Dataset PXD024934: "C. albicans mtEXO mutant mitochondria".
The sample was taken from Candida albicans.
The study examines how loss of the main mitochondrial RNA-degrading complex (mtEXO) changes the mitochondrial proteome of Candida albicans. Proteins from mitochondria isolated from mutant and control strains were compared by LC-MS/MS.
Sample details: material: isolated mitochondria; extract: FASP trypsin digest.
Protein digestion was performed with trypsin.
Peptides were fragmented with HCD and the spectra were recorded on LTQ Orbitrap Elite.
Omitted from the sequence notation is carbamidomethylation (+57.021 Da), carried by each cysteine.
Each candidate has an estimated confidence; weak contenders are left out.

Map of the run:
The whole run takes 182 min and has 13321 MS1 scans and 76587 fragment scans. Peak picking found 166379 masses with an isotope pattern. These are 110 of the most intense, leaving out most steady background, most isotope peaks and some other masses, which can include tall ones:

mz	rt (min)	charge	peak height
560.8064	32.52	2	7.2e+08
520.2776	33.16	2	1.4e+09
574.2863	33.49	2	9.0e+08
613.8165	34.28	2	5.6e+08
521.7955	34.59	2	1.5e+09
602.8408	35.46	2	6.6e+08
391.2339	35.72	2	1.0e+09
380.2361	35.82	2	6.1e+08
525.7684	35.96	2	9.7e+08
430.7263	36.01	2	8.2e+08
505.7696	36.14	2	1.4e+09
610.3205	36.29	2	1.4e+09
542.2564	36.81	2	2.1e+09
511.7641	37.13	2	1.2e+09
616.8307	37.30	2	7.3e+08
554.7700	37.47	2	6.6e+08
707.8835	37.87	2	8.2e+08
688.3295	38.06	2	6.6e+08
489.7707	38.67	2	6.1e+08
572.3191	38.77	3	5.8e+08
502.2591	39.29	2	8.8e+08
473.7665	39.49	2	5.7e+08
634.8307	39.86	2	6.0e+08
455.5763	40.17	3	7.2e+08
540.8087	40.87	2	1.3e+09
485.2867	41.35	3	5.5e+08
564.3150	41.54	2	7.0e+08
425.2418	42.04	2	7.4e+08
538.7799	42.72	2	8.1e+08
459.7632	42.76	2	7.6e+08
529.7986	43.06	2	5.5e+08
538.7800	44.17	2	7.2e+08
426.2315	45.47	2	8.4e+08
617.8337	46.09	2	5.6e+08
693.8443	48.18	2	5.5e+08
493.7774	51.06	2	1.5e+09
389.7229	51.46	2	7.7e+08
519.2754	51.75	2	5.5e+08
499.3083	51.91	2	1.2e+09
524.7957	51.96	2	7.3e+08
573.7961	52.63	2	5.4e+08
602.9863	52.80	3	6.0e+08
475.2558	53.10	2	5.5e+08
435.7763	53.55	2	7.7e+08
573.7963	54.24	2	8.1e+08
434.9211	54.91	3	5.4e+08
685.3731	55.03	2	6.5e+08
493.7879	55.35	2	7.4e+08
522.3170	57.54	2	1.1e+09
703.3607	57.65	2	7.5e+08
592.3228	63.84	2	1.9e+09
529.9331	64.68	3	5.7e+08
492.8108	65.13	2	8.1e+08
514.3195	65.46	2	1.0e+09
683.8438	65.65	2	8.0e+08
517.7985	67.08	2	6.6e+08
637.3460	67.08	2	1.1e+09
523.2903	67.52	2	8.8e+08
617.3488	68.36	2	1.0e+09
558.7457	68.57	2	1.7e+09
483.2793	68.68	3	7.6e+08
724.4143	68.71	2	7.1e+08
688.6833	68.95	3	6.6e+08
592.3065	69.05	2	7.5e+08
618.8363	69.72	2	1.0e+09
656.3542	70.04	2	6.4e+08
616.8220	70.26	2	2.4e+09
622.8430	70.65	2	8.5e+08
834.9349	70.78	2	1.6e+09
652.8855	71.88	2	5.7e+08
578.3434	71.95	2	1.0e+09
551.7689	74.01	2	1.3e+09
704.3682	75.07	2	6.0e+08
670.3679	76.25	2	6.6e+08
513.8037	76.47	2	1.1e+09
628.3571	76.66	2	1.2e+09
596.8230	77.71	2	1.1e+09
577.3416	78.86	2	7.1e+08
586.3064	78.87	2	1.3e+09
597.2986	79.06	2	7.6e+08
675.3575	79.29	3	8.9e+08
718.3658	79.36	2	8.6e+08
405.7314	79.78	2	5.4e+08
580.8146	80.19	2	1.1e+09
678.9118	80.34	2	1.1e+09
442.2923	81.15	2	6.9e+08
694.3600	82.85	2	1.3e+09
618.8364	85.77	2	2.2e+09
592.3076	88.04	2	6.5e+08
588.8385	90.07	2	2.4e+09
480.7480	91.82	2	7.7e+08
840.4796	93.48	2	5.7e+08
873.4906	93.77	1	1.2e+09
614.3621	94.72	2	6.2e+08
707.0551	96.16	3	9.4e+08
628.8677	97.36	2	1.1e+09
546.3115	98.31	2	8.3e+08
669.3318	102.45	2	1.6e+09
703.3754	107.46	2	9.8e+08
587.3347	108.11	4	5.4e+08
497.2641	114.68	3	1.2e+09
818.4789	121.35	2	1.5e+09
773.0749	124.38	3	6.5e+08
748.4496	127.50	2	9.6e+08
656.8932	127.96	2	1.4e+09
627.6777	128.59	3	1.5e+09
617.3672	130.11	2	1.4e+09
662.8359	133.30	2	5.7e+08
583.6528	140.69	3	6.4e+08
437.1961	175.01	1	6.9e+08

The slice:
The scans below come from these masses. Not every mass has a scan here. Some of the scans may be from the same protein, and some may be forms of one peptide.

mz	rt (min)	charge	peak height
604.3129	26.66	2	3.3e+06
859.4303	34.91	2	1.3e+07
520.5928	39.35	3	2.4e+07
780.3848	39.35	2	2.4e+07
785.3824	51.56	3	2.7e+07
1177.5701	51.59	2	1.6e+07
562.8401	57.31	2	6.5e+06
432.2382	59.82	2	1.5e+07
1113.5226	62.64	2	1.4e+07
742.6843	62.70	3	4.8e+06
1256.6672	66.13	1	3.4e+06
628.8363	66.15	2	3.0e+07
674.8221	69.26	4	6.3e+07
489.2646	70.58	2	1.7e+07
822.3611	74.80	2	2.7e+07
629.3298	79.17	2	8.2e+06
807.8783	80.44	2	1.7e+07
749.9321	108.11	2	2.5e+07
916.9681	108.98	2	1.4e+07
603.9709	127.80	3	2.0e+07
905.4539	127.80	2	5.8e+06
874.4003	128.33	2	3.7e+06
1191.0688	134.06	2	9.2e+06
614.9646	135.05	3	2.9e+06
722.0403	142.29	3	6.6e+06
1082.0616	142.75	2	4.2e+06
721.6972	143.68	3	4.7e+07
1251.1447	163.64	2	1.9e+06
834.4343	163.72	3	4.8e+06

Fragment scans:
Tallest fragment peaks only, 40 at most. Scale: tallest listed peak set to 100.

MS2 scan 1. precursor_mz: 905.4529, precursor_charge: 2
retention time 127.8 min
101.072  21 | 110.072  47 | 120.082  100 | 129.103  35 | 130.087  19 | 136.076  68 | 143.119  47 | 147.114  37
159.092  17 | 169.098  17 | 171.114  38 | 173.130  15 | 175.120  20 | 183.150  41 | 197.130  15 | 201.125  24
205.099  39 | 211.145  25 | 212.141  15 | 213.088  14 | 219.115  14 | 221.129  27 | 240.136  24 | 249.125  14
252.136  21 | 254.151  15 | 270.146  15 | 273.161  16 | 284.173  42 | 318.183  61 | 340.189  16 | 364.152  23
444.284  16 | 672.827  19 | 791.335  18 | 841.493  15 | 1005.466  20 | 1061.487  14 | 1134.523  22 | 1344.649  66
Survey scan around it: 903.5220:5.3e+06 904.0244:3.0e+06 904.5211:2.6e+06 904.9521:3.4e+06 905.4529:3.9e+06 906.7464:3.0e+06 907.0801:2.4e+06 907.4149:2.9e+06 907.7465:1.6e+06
Labelled peaks:
Imm-H	110.072
Imm-F	120.082
y(1)-H2O	129.103
y(1)-NH3	130.087
Imm-Y	136.076
internal-GI-CO	143.119
y(1)	147.114
internal-GI	171.114
internal-PL-CO	183.150
b(2)	205.099
internal-PL	211.145
y(2)	284.173
b(3)	318.183
internal-PLE	340.189
y(11)^2+	672.827
y(6)	791.335
y(8)	1005.466
y(11)	1344.649
Best hit: FGIFPLETIDNYDHK with an M+1 precursor
Chance of being right: 99%
Protein: Mannosyltransferase (ECM39, Q5A5B6)

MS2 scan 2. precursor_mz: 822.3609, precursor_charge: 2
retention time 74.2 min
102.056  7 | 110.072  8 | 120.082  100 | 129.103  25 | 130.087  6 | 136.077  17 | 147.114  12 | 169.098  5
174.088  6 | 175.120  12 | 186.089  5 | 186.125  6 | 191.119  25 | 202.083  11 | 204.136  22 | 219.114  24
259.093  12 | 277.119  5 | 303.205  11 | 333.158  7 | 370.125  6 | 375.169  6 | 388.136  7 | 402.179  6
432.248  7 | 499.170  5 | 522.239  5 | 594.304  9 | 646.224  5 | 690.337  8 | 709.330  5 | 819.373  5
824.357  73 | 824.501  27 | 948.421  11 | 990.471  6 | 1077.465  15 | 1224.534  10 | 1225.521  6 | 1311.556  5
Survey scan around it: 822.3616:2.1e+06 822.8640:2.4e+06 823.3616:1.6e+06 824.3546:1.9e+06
Labelled peaks:
Imm-E	102.056
Imm-F	120.082
y(1)-H2O	129.103
y(1)-NH3	130.087
y(1)	147.114
internal-NS-CO	174.088
internal-AN	186.089
y(2)-H2O	186.125
a(2)	191.119
internal-NS	202.083
y(2)	204.136
b(2)	219.114
internal-EE	259.093
internal-FE	277.119
y(3)	303.205
b(3)	333.158
internal-EEE-H2O	370.125
internal-EEE	388.136
b(4)-H2O	402.179
y(4)	432.248
y(6)	690.337
y(7)	819.373
y(8)	948.421
y(9)	1077.465
y(10)	1224.534
y(11)	1311.556
Best hit: FANSFEEEEEEVGK
Chance of being right: 99%
Protein: Mitochondrial 54S ribosomal protein YmL36 (MRPL36, Q59YH5)

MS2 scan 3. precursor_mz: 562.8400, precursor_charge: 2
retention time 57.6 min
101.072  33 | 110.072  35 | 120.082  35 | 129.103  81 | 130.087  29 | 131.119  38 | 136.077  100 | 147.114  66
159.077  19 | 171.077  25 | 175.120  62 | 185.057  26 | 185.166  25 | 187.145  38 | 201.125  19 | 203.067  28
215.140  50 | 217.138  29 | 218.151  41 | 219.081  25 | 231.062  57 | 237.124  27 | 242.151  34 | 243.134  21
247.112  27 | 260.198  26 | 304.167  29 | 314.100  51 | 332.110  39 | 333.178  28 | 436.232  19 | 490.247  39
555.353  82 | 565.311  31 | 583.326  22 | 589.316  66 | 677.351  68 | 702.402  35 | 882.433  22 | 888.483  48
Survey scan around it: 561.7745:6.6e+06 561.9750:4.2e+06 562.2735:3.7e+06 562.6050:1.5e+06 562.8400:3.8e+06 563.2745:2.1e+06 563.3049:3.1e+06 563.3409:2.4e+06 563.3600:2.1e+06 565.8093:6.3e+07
Labelled peaks:
Imm-Q	101.072
y(1)-H2O	129.103
y(1)-NH3	130.087
y(1)	147.114
b(2)	242.151
y(2)	260.198
y(5)	555.353
Best hit: LQQSLPPTLK
Chance of being right: 90%
Protein: Large ribosomal subunit protein eL38 (RPL38, A0A1D8PG16)

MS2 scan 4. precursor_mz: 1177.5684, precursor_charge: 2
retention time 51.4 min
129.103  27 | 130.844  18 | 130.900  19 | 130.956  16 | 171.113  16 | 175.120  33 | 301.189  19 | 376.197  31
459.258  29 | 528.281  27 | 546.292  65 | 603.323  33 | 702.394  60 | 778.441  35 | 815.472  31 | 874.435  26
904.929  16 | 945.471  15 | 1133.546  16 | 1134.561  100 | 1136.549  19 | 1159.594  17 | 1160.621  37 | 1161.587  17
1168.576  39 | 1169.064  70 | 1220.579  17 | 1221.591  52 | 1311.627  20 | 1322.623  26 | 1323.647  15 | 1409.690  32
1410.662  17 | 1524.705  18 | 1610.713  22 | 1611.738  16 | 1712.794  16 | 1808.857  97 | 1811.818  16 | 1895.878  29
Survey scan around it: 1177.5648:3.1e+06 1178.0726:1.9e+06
Labelled peaks:
y(1)	175.120
b(3)	301.189
y(3)	376.197
b(5)	459.258
b(6)-H2O	528.281
b(6)	546.292
y(5)	603.323
y(6)	702.394
y(8)	874.435
y(17)^2+	904.929
b(10)	945.471
b(12)	1133.546
y(10)	1134.561
p-H2O^2+	1168.576
p-NH3^2+	1169.064
b(13)	1220.579
y(11)	1221.591
y(12)	1322.623
y(13)	1409.690
y(17)	1808.857
y(18)	1895.878
Best hit: KATSASPTSNSTSPYGDVNLSNR
Chance of being right: 99%
Protein: Mitochondrial 54S ribosomal protein YmL36 (MRPL36, Q59YH5)

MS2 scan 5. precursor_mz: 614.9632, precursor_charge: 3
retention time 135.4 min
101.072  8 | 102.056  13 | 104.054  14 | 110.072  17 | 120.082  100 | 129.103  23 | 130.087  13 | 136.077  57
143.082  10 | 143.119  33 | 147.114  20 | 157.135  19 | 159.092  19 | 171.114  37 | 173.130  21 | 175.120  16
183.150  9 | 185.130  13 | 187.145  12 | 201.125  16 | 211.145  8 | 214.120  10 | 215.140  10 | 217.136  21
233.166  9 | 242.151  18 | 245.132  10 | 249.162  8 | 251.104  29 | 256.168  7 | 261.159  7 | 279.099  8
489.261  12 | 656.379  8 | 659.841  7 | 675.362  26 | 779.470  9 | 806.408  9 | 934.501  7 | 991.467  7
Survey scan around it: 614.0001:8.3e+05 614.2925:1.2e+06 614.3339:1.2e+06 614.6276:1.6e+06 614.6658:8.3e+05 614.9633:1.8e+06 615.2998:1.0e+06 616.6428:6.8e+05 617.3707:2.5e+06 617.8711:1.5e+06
Labelled peaks:
Imm-E	102.056
Imm-H	110.072
Imm-F	120.082
y(1)-H2O	129.103
y(1)-NH3	130.087
Imm-Y	136.077
y(1)	147.114
Best hit: FGIFPFETIDNYDHK
Chance of being right: 60%
Protein: a variant or close relative of Mannosyltransferase (ECM39, Q5A5B6), if the peptide is right

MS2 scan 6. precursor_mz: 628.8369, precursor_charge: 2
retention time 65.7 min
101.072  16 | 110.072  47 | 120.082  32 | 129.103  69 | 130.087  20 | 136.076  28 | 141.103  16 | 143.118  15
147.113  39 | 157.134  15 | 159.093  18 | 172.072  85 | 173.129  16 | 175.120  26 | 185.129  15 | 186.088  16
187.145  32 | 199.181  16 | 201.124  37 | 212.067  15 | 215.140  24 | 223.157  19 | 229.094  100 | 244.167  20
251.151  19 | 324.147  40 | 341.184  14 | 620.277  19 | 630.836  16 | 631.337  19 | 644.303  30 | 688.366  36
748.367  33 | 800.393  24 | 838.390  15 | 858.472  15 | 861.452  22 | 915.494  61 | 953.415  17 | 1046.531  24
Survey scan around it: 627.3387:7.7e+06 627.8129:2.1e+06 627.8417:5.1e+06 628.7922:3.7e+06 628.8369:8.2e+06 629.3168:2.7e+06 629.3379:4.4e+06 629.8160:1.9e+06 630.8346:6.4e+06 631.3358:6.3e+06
Labelled peaks:
Imm-Q	101.072
y(1)-H2O	129.103
y(1)-NH3	130.087
y(1)	147.113
b(2)	172.072
y(2)-NH3	201.124
b(3)-NH3	212.067
b(3)	229.094
y(7)	688.366
y(9)	858.472
y(10)	915.494
Best hit: NGGIGGLGGDLQAK
Chance of being right: 99%
Protein: Mitochondrial 54S ribosomal protein YmL36 (MRPL36, Q59YH5)

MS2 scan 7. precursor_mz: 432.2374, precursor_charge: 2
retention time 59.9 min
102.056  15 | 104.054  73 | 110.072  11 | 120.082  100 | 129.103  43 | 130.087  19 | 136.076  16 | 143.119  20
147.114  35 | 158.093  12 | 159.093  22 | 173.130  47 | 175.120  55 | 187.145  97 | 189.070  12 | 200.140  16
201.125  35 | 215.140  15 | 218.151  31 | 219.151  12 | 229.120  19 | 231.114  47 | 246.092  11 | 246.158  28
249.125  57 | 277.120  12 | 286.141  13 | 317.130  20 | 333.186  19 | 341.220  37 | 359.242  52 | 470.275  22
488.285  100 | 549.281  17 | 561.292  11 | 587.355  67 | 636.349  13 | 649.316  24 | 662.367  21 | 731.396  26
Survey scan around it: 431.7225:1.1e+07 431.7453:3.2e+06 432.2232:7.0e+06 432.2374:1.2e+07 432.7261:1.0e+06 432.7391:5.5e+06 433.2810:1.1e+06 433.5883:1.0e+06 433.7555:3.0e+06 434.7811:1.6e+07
Labelled peaks:
a(1)	102.056
Imm-F	120.082
y(1)-NH3	158.093
y(1)	175.120
y(2)	246.158
a(2)	249.125
b(2)	277.120
y(3)	359.242
y(4)-H2O	470.275
y(4)	488.285
y(5)	587.355
Best hit: EFVELAR
Chance of being right: 99%
Protein: Large ribosomal subunit protein eL38 (RPL38, A0A1D8PG16)

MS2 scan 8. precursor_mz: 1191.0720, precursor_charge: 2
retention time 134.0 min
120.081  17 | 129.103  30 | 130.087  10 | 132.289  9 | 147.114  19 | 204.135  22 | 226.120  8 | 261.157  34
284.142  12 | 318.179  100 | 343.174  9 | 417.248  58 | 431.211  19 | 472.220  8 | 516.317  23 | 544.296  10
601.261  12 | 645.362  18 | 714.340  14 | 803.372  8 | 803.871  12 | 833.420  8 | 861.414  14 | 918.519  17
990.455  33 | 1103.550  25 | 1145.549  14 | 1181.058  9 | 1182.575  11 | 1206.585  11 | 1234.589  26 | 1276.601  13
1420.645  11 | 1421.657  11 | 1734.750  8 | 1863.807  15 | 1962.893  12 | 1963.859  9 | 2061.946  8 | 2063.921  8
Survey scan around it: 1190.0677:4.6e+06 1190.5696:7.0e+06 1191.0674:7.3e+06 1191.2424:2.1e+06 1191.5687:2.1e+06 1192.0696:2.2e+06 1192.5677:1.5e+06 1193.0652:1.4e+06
Labelled peaks:
Imm-F	120.081
y(1)-H2O	129.103
y(1)-NH3	130.087
y(1)	147.114
y(2)	204.135
y(3)	261.157
y(4)	318.179
b(3)	343.174
y(5)	417.248
b(4)	472.220
y(6)	516.317
b(5)	601.261
y(7)	645.362
b(6)	714.340
b(14)^2+	803.372
b(14)^2+ iso1	803.871
a(7)	833.420
b(7)	861.414
b(8)	990.455
b(9)	1103.550
y(12)	1145.549
p-H2O^2+	1181.058
a(10)	1206.585
b(10)	1234.589
y(13)	1276.601
b(12)	1420.645
b(12) iso1	1421.657
b(15)	1734.750
b(16)	1863.807
b(17)	1962.893
b(18)	2061.946
Best hit: ARDEELFELMGENAEEVVGGGK with an M+2 precursor
Chance of being right: 99%
Protein: Mitochondrial 54S ribosomal protein YmL36 (MRPL36, Q59YH5)

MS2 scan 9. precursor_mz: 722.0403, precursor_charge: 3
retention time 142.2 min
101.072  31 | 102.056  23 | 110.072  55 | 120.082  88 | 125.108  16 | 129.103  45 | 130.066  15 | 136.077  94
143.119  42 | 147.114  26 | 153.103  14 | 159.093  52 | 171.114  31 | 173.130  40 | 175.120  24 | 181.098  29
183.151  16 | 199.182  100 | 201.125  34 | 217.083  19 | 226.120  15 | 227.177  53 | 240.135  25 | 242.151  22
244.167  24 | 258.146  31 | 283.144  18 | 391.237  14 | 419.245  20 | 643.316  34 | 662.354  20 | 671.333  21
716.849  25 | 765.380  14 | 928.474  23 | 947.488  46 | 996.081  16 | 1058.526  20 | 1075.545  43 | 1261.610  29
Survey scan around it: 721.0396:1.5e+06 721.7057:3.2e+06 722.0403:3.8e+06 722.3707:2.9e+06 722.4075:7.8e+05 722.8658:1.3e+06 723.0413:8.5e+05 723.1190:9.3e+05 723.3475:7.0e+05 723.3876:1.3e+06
Labelled peaks:
Imm-Q	101.072
Imm-E	102.056
Imm-H	110.072
Imm-F	120.082
y(1)	175.120
a(2)	199.182
b(2)	227.177
internal-GTV-H2O	240.135
internal-GTV	258.146
y(3)	419.245
y(5)	671.333
y(8)	928.474
y(9)-NH3	1058.526
y(9)	1075.545
y(11)	1261.610
Best hit: LILSEFAQGEFGTVHDMLR with an M+1 precursor
Chance of being right: 90%
Protein: Mannosyltransferase (ECM39, Q5A5B6)

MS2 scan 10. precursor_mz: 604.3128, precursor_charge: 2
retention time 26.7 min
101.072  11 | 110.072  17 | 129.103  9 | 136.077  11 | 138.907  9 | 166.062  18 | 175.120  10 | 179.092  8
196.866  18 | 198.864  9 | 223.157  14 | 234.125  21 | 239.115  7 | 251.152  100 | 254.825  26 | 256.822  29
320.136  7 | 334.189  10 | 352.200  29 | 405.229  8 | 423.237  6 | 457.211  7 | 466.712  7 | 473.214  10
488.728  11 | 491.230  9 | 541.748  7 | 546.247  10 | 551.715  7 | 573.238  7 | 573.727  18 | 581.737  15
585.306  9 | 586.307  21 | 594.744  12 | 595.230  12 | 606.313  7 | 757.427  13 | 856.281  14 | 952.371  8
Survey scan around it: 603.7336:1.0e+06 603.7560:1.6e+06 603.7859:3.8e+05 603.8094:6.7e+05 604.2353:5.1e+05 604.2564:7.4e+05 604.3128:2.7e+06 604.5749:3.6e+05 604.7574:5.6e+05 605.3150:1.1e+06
Labelled peaks:
Imm-Q	101.072
Imm-Y	136.077
y(1)	175.120
y(6)	757.427
Best hit: YSQAPKDEIR with an M+1 precursor
Chance of being right: 50%
Protein: Mitochondrial 54S ribosomal protein YmL36 (MRPL36, Q59YH5), if the peptide is right

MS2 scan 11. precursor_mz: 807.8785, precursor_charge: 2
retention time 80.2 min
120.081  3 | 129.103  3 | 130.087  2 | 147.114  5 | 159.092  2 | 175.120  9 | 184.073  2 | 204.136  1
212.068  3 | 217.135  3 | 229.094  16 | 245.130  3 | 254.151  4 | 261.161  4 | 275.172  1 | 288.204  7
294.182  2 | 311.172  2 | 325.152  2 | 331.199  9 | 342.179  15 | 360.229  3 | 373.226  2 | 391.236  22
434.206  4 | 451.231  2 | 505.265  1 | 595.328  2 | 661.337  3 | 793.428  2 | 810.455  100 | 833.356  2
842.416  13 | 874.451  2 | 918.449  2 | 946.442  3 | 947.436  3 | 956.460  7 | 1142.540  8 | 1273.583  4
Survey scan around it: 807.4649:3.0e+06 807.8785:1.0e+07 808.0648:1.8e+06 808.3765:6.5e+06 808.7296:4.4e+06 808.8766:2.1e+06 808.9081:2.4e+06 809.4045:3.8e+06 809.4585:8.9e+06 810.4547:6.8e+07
Labelled peaks:
Imm-W	159.092
y(1)	175.120
b(2)-NH3	212.068
b(2)	229.094
y(2)	288.204
b(3)-NH3	325.152
b(3)	342.179
y(7)	842.416
y(8)	956.460
y(9)	1142.540
y(10)	1273.583
Best hit: NNLMWNPNNNDLR
Chance of being right: 99%
Protein: Mitochondrial 54S ribosomal protein YmL36 (MRPL36, Q59YH5)

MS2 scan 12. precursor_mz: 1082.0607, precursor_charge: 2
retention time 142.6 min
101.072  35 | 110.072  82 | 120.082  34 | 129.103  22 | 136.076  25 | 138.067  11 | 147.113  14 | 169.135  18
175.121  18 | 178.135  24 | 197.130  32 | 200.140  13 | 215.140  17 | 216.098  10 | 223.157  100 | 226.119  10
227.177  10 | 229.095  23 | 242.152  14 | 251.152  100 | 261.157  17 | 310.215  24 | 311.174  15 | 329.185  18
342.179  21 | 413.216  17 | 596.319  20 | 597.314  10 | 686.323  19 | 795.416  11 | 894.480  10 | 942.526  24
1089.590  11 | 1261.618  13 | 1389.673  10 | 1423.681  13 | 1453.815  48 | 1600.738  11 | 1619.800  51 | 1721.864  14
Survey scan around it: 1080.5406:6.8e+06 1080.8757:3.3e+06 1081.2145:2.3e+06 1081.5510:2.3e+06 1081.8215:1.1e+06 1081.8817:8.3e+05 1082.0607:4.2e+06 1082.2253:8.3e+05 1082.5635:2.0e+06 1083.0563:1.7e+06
Labelled peaks:
Imm-Q	101.072
Imm-H	110.072
Imm-F	120.082
y(1)	175.121
b(2)	227.177
y(12)-H2O^2+	686.323
y(11)	1261.618
y(12)	1389.673
Best hit: LILSEFAQGEFGTVHDMLR
Chance of being right: 60%
Next best: LSQITPVGSEEEFEQLLSR with an M+1 precursor - 15%
Protein: Mannosyltransferase (ECM39, Q5A5B6), if the peptide is right

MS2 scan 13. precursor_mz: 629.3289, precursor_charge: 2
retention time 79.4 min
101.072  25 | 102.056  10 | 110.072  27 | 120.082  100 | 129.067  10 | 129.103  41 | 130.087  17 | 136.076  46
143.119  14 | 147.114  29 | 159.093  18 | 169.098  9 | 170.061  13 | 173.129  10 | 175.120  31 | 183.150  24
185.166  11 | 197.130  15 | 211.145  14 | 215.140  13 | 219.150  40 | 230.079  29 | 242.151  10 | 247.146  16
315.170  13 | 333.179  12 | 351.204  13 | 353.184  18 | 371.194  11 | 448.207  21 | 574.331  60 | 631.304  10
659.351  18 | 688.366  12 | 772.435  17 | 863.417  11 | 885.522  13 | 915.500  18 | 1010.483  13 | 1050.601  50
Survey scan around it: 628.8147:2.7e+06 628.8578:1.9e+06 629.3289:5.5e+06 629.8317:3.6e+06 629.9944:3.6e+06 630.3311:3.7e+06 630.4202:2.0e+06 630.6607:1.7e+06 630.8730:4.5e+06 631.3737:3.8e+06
Against scan 6, the neutral mass is about 0.98 Da heavier. Shared peaks include scan 6's y(1), y(7) and y(10). Shifted by that mass: scan 6's b(3) to 230.079.
Labelled peaks:
Imm-Q	101.072
y(1)-H2O	129.103
y(1)-NH3	130.087
y(1)	147.114
b(3)	230.079
y(7)	688.366
y(10)	915.500
Best hit: N[Deamidated]GGIGGLGGDLQAK
Chance of being right: 80%
Protein: Mitochondrial 54S ribosomal protein YmL36 (MRPL36, Q59YH5), if the peptide is right

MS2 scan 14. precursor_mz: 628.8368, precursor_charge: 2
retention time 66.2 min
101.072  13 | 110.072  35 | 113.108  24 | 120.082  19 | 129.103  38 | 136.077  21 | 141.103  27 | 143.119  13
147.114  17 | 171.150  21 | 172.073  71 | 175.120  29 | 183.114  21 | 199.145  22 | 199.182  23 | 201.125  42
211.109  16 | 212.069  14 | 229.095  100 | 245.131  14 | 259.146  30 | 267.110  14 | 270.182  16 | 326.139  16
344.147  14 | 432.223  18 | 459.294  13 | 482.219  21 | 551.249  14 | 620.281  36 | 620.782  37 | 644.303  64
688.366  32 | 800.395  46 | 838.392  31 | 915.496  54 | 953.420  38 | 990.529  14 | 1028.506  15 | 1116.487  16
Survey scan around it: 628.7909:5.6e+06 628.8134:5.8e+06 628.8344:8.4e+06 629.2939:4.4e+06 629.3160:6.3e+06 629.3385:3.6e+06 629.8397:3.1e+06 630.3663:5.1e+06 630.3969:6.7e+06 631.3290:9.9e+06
Same precursor as scan 6. Shared peaks include that scan's b(2), b(3), y(1), y(7) and y(10).
Labelled peaks:
Imm-Q	101.072
y(1)-H2O	129.103
y(1)	147.114
b(2)	172.073
y(2)-NH3	201.125
b(3)-NH3	212.069
b(3)	229.095
y(4)	459.294
y(7)	688.366
y(10)	915.496
Best hit: NGGIGGLGGDLQAK
Chance of being right: 90%
Protein: Mitochondrial 54S ribosomal protein YmL36 (MRPL36, Q59YH5)

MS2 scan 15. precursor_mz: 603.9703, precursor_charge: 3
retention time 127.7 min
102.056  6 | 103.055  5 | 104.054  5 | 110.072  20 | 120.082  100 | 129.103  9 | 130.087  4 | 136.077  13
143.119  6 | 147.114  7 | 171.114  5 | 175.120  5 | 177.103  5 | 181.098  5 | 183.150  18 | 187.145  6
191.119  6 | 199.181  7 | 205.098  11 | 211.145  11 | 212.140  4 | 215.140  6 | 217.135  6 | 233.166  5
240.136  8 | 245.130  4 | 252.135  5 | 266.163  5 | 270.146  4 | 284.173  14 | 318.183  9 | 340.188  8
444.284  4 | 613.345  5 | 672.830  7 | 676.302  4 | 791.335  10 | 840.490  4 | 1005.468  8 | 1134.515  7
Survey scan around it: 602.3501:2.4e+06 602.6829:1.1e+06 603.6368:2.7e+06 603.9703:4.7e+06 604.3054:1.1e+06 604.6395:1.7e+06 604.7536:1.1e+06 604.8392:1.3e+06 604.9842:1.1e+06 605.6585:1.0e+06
Labelled peaks:
Imm-E	102.056
Imm-H	110.072
Imm-F	120.082
y(1)-H2O	129.103
y(1)-NH3	130.087
Imm-Y	136.077
internal-GI-CO	143.119
y(1)	147.114
internal-GI	171.114
a(2)	177.103
internal-PL-CO	183.150
internal-TI-CO	187.145
b(2)	205.098
internal-PL	211.145
internal-TI	215.140
internal-FP-CO	217.135
internal-FP	245.130
y(2)-H2O	266.163
y(2)	284.173
b(3)	318.183
internal-PLE	340.188
y(11)^2+	672.830
y(5)	676.302
y(6)	791.335
y(8)	1005.468
y(9)	1134.515
Best hit: FGIFPLETIDNYDHK with an M+1 precursor
Chance of being right: 99%
Protein: Mannosyltransferase (ECM39, Q5A5B6)

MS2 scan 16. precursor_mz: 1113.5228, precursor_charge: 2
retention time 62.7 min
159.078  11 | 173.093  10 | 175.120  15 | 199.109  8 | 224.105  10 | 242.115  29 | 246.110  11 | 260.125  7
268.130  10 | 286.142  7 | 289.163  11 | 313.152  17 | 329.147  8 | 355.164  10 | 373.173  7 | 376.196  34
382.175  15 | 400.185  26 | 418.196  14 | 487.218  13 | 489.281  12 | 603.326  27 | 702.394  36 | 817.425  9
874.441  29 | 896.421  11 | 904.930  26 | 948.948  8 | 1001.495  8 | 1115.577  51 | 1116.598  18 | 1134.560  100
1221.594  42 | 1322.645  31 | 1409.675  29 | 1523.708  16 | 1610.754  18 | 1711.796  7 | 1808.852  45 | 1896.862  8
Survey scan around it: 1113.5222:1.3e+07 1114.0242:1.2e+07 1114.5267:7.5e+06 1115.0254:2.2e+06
Against scan 4, the neutral mass is about 128.09 Da lighter. Shared peaks include that scan's y(6), y(8), y(10), y(11), y(12), y(13), y(17) and y(17)^2+. Moved by the same mass: scan 4's b(3) to 173.093 (b(2) here), b(6) to 418.196 (b(5) here).
Labelled peaks:
internal-SA	159.078
b(2)	173.093
y(1)	175.120
internal-PT	199.109
b(3)-H2O	242.115
internal-SAS	246.110
b(3)	260.125
internal-SPT-H2O	268.130
internal-SPT	286.142
y(2)	289.163
b(4)-H2O	313.152
internal-DVN	329.147
internal-SPTS	373.173
y(3)	376.196
b(5)-H2O	400.185
b(5)	418.196
internal-PTSNS	487.218
y(4)	489.281
y(5)	603.326
y(6)	702.394
y(7)	817.425
y(8)	874.441
y(17)-NH3^2+	896.421
y(17)^2+	904.930
y(10)	1134.560
y(11)	1221.594
y(12)	1322.645
y(13)	1409.675
y(14)	1523.708
y(15)	1610.754
y(16)	1711.796
y(17)	1808.852
Best hit: ATSASPTSNSTSPYGDVNLSNR
Chance of being right: 99%
Protein: Mitochondrial 54S ribosomal protein YmL36 (MRPL36, Q59YH5)

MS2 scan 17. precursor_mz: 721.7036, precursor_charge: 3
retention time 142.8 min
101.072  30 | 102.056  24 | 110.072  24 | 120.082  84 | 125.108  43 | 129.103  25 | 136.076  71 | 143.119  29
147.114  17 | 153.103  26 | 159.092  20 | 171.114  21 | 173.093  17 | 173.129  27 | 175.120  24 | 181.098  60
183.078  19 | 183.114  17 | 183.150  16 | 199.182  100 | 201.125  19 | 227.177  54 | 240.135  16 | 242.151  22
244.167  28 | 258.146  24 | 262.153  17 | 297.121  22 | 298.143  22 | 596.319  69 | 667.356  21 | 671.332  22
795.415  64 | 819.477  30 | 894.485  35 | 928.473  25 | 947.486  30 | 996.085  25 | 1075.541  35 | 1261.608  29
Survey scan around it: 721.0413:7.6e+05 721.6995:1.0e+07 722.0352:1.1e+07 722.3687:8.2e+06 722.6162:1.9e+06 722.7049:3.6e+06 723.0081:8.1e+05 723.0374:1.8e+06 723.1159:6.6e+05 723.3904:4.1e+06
Labelled peaks:
Imm-Q	101.072
Imm-E	102.056
Imm-H	110.072
Imm-F	120.082
y(1)	175.120
a(2)	199.182
b(2)	227.177
internal-GTV-H2O	240.135
internal-GTV	258.146
y(5)	671.332
y(8)	928.473
y(9)	1075.541
y(11)	1261.608
Best hit: LILSEFAQGEFGTVHDMLR
Chance of being right: 90%
Protein: Mannosyltransferase (ECM39, Q5A5B6)
Probably co-isolated: EANPAEWMLQVVGAAPGSHAK [z=3] - y(1) 147.114, y(6) 596.319, y(7) 667.356, y(9) 795.415, y(10) 894.485

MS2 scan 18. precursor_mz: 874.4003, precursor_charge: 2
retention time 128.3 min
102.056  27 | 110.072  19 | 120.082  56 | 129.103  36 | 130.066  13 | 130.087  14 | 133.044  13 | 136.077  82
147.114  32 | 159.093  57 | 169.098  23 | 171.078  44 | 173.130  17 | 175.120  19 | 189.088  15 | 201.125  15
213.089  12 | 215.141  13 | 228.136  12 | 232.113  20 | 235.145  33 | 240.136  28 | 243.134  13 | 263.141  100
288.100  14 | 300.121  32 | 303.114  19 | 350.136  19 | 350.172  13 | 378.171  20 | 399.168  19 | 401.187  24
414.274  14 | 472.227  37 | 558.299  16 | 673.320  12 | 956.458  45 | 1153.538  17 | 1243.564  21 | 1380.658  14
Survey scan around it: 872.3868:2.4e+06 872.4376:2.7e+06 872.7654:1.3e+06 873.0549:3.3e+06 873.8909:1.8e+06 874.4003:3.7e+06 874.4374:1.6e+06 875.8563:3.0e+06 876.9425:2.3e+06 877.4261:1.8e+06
Labelled peaks:
Imm-E	102.056
Imm-F	120.082
y(1)-H2O	129.103
y(1)-NH3	130.087
Imm-Y	136.077
y(1)	147.114
Imm-W	159.093
b(2)-H2O	171.078
b(2)	189.088
b(3)-H2O	300.121
internal-PWD	399.168
y(4)	558.299
y(5)	673.320
y(7)	956.458
y(10)	1243.564
Best hit: STEWGTEPWDTYFK with an M+1 precursor
Chance of being right: 85%
Protein: Mannosyltransferase (ECM39, Q5A5B6)

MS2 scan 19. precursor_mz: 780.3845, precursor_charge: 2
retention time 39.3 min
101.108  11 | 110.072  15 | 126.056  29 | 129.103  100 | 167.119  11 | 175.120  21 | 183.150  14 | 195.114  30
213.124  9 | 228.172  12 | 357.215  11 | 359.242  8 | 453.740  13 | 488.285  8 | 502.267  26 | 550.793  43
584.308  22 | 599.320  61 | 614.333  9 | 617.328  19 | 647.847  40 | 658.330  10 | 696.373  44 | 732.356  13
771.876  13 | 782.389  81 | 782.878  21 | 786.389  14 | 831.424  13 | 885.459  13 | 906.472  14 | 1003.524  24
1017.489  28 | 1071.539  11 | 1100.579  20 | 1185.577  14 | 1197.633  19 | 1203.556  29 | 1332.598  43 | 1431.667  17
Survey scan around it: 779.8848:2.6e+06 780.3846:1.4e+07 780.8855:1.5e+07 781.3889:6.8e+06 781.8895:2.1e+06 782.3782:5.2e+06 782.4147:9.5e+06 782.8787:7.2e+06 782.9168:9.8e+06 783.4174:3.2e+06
Labelled peaks:
a(1)	101.108
y(1)	175.120
b(2)	228.172
b(3)	357.215
y(3)	359.242
y(4)	488.285
y(5)-H2O	599.320
y(5)	617.328
y(6)	732.356
p-NH3^2+	771.876
y(7)	831.424
y(9)	1017.489
y(11)	1203.556
y(12)	1332.598
y(13)	1431.667
Best hit: KVEGEGEVDEEAIR
Chance of being right: 99%
Protein: Mitochondrial 54S ribosomal protein YmL36 (MRPL36, Q59YH5)

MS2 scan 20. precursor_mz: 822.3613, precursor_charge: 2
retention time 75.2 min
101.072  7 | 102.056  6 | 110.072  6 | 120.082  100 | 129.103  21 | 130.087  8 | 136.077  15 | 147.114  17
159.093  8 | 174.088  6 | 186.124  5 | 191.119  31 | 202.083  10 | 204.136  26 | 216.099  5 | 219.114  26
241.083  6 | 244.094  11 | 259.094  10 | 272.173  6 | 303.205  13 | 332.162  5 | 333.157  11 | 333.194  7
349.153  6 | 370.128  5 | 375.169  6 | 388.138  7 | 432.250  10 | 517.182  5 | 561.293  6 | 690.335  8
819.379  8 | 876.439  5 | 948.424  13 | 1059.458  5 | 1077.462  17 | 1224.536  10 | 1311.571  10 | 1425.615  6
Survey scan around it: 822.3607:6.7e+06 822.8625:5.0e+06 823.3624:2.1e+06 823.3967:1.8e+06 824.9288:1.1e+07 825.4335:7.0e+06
Same precursor as scan 2. The peaks in common include that scan's y(3), y(4), y(6), y(7), y(8), y(9), y(10) and y(11).
Labelled peaks:
Imm-E	102.056
Imm-F	120.082
y(1)-H2O	129.103
y(1)-NH3	130.087
y(1)	147.114
internal-NS-CO	174.088
y(2)-H2O	186.124
a(2)	191.119
internal-NS	202.083
y(2)	204.136
b(2)	219.114
internal-EE-H2O	241.083
internal-EE	259.094
y(3)	303.205
b(3)	333.157
internal-NSF	349.153
internal-EEE-H2O	370.128
internal-EEE	388.138
y(4)	432.250
internal-EEEE	517.182
y(5)	561.293
y(6)	690.335
y(7)	819.379
y(8)	948.424
y(9)-H2O	1059.458
y(9)	1077.462
y(10)	1224.536
y(11)	1311.571
y(12)	1425.615
Best hit: FANSFEEEEEEVGK
Chance of being right: 99%
Protein: Mitochondrial 54S ribosomal protein YmL36 (MRPL36, Q59YH5)

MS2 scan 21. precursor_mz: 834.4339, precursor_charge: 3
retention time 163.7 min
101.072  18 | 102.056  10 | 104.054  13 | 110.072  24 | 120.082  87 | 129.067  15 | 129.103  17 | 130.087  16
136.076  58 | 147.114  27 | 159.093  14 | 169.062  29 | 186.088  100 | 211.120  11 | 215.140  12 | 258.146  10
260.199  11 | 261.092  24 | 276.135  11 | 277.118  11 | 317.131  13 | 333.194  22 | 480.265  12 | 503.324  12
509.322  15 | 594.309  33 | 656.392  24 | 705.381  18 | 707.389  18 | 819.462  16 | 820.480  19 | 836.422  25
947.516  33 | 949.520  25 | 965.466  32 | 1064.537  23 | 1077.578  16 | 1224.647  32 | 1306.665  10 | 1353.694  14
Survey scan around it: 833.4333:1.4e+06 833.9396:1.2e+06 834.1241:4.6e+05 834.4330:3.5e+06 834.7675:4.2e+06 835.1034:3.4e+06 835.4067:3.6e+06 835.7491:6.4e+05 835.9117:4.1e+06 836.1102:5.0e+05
Labelled peaks:
Imm-Q	101.072
Imm-E	102.056
Imm-M	104.054
Imm-F	120.082
y(1)-H2O	129.103
y(1)-NH3	130.087
Imm-Y	136.076
y(1)	147.114
b(2)-NH3	211.120
y(4)-NH3^2+	215.140
y(2)	260.199
internal-EM	261.092
internal-QF	276.135
internal-FE	277.118
y(5)	503.324
b(5)	509.322
b(6)	656.392
y(7)	705.381
b(7)	819.462
y(8)	836.422
b(8)	947.516
y(9)	965.466
y(10)	1064.537
b(11)-H2O	1306.665
Best hit: ARPAIFYQFETLVEMSDGSVIK
Chance of being right: 99%
Protein: Mitochondrial 54S ribosomal protein YmL36 (MRPL36, Q59YH5)
Probably co-isolated: GQMEFQELINFWK [z=2] - b(2) 186.088, b(3) 317.131, y(2) 333.194, y(3) 480.265, y(4) 594.309, y(5) 707.389, y(6) 820.480, y(7) 949.520, y(8) 1077.578, y(9) 1224.647, y(10) 1353.694

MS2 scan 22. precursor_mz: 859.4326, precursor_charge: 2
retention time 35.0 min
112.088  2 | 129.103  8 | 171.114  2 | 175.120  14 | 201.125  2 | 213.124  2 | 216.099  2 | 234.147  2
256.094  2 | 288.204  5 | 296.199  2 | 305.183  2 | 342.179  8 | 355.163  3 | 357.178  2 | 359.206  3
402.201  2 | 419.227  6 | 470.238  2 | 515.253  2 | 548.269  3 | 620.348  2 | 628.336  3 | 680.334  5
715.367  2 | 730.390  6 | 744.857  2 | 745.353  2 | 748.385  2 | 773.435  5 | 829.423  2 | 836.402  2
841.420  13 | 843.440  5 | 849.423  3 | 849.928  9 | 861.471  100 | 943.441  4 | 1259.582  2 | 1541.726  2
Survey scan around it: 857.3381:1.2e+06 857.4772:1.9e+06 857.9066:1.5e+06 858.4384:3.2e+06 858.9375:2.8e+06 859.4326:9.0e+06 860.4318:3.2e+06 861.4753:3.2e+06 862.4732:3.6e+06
Labelled peaks:
Imm-R-NH3	112.088
y(1)	175.120
y(12)^2+	680.334
y(13)^2+	744.857
y(13)^2+ iso1	745.353
y(6)	773.435
p-H2O^2+	849.423
p-NH3^2+	849.928
b(9)	943.441
Best hit: KVEGEGEVDEEAIRR with an M+2 precursor
Chance of being right: 75%
Protein: Mitochondrial 54S ribosomal protein YmL36 (MRPL36, Q59YH5), if the peptide is right

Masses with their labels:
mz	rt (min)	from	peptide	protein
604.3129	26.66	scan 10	YSQAPKDEIR with an M+1 precursor (uncertain)	MRPL36, if the peptide is right
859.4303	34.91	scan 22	KVEGEGEVDEEAIRR with an M+2 precursor (uncertain)	MRPL36, if the peptide is right
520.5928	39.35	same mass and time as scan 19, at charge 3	KVEGEGEVDEEAIR	MRPL36
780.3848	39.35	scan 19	KVEGEGEVDEEAIR	MRPL36
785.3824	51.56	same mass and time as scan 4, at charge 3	KATSASPTSNSTSPYGDVNLSNR	MRPL36
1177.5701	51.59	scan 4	KATSASPTSNSTSPYGDVNLSNR	MRPL36
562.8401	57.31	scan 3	LQQSLPPTLK	RPL38
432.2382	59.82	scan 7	EFVELAR	RPL38
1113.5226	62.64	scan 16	ATSASPTSNSTSPYGDVNLSNR	MRPL36
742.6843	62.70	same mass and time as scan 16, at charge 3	ATSASPTSNSTSPYGDVNLSNR	MRPL36
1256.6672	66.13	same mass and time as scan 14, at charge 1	NGGIGGLGGDLQAK	MRPL36
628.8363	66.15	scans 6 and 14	NGGIGGLGGDLQAK	MRPL36
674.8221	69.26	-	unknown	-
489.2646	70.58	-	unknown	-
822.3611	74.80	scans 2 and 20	FANSFEEEEEEVGK	MRPL36
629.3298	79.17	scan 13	N[Deamidated]GGIGGLGGDLQAK (uncertain)	MRPL36, if the peptide is right
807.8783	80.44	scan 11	NNLMWNPNNNDLR	MRPL36
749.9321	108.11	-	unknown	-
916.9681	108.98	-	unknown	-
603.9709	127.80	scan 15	FGIFPLETIDNYDHK with an M+1 precursor	ECM39
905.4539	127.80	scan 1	FGIFPLETIDNYDHK with an M+1 precursor	ECM39
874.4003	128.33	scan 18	STEWGTEPWDTYFK with an M+1 precursor	ECM39
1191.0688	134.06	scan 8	ARDEELFELMGENAEEVVGGGK with an M+2 precursor	MRPL36
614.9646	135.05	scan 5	FGIFPFETIDNYDHK (uncertain)	a variant or close relative of ECM39, if the peptide is right
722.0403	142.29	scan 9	LILSEFAQGEFGTVHDMLR with an M+1 precursor	ECM39
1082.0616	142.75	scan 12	LILSEFAQGEFGTVHDMLR (uncertain)	ECM39, if the peptide is right
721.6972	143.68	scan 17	LILSEFAQGEFGTVHDMLR	ECM39
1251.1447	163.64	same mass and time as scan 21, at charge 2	ARPAIFYQFETLVEMSDGSVIK	MRPL36
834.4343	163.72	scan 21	ARPAIFYQFETLVEMSDGSVIK	MRPL36

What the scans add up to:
- Scans 1, 9, 15, 17 and 18: 3 peptides of Mannosyltransferase (ECM39, Q5A5B6). These scans cover residues 43-57, 261-274 and 510-528 of its 584 residues. Scans 5 and 12 may belong here too.
- Scans 2, 4, 6, 8, 11, 14, 16, 19, 20 and 21: 8 peptides of Mitochondrial 54S ribosomal protein YmL36 (MRPL36, Q59YH5). These scans cover residues 21-43, 54-75, 93-119, 129-142, 155-168 and 177-198 of its 210 residues. Scans 10, 13 and 22 may belong here too.
- Scans 3 and 7: 2 peptides of Large ribosomal subunit protein eL38 (RPL38, A0A1D8PG16). These scans cover residues 10-16 and 65-74 of its 78 residues.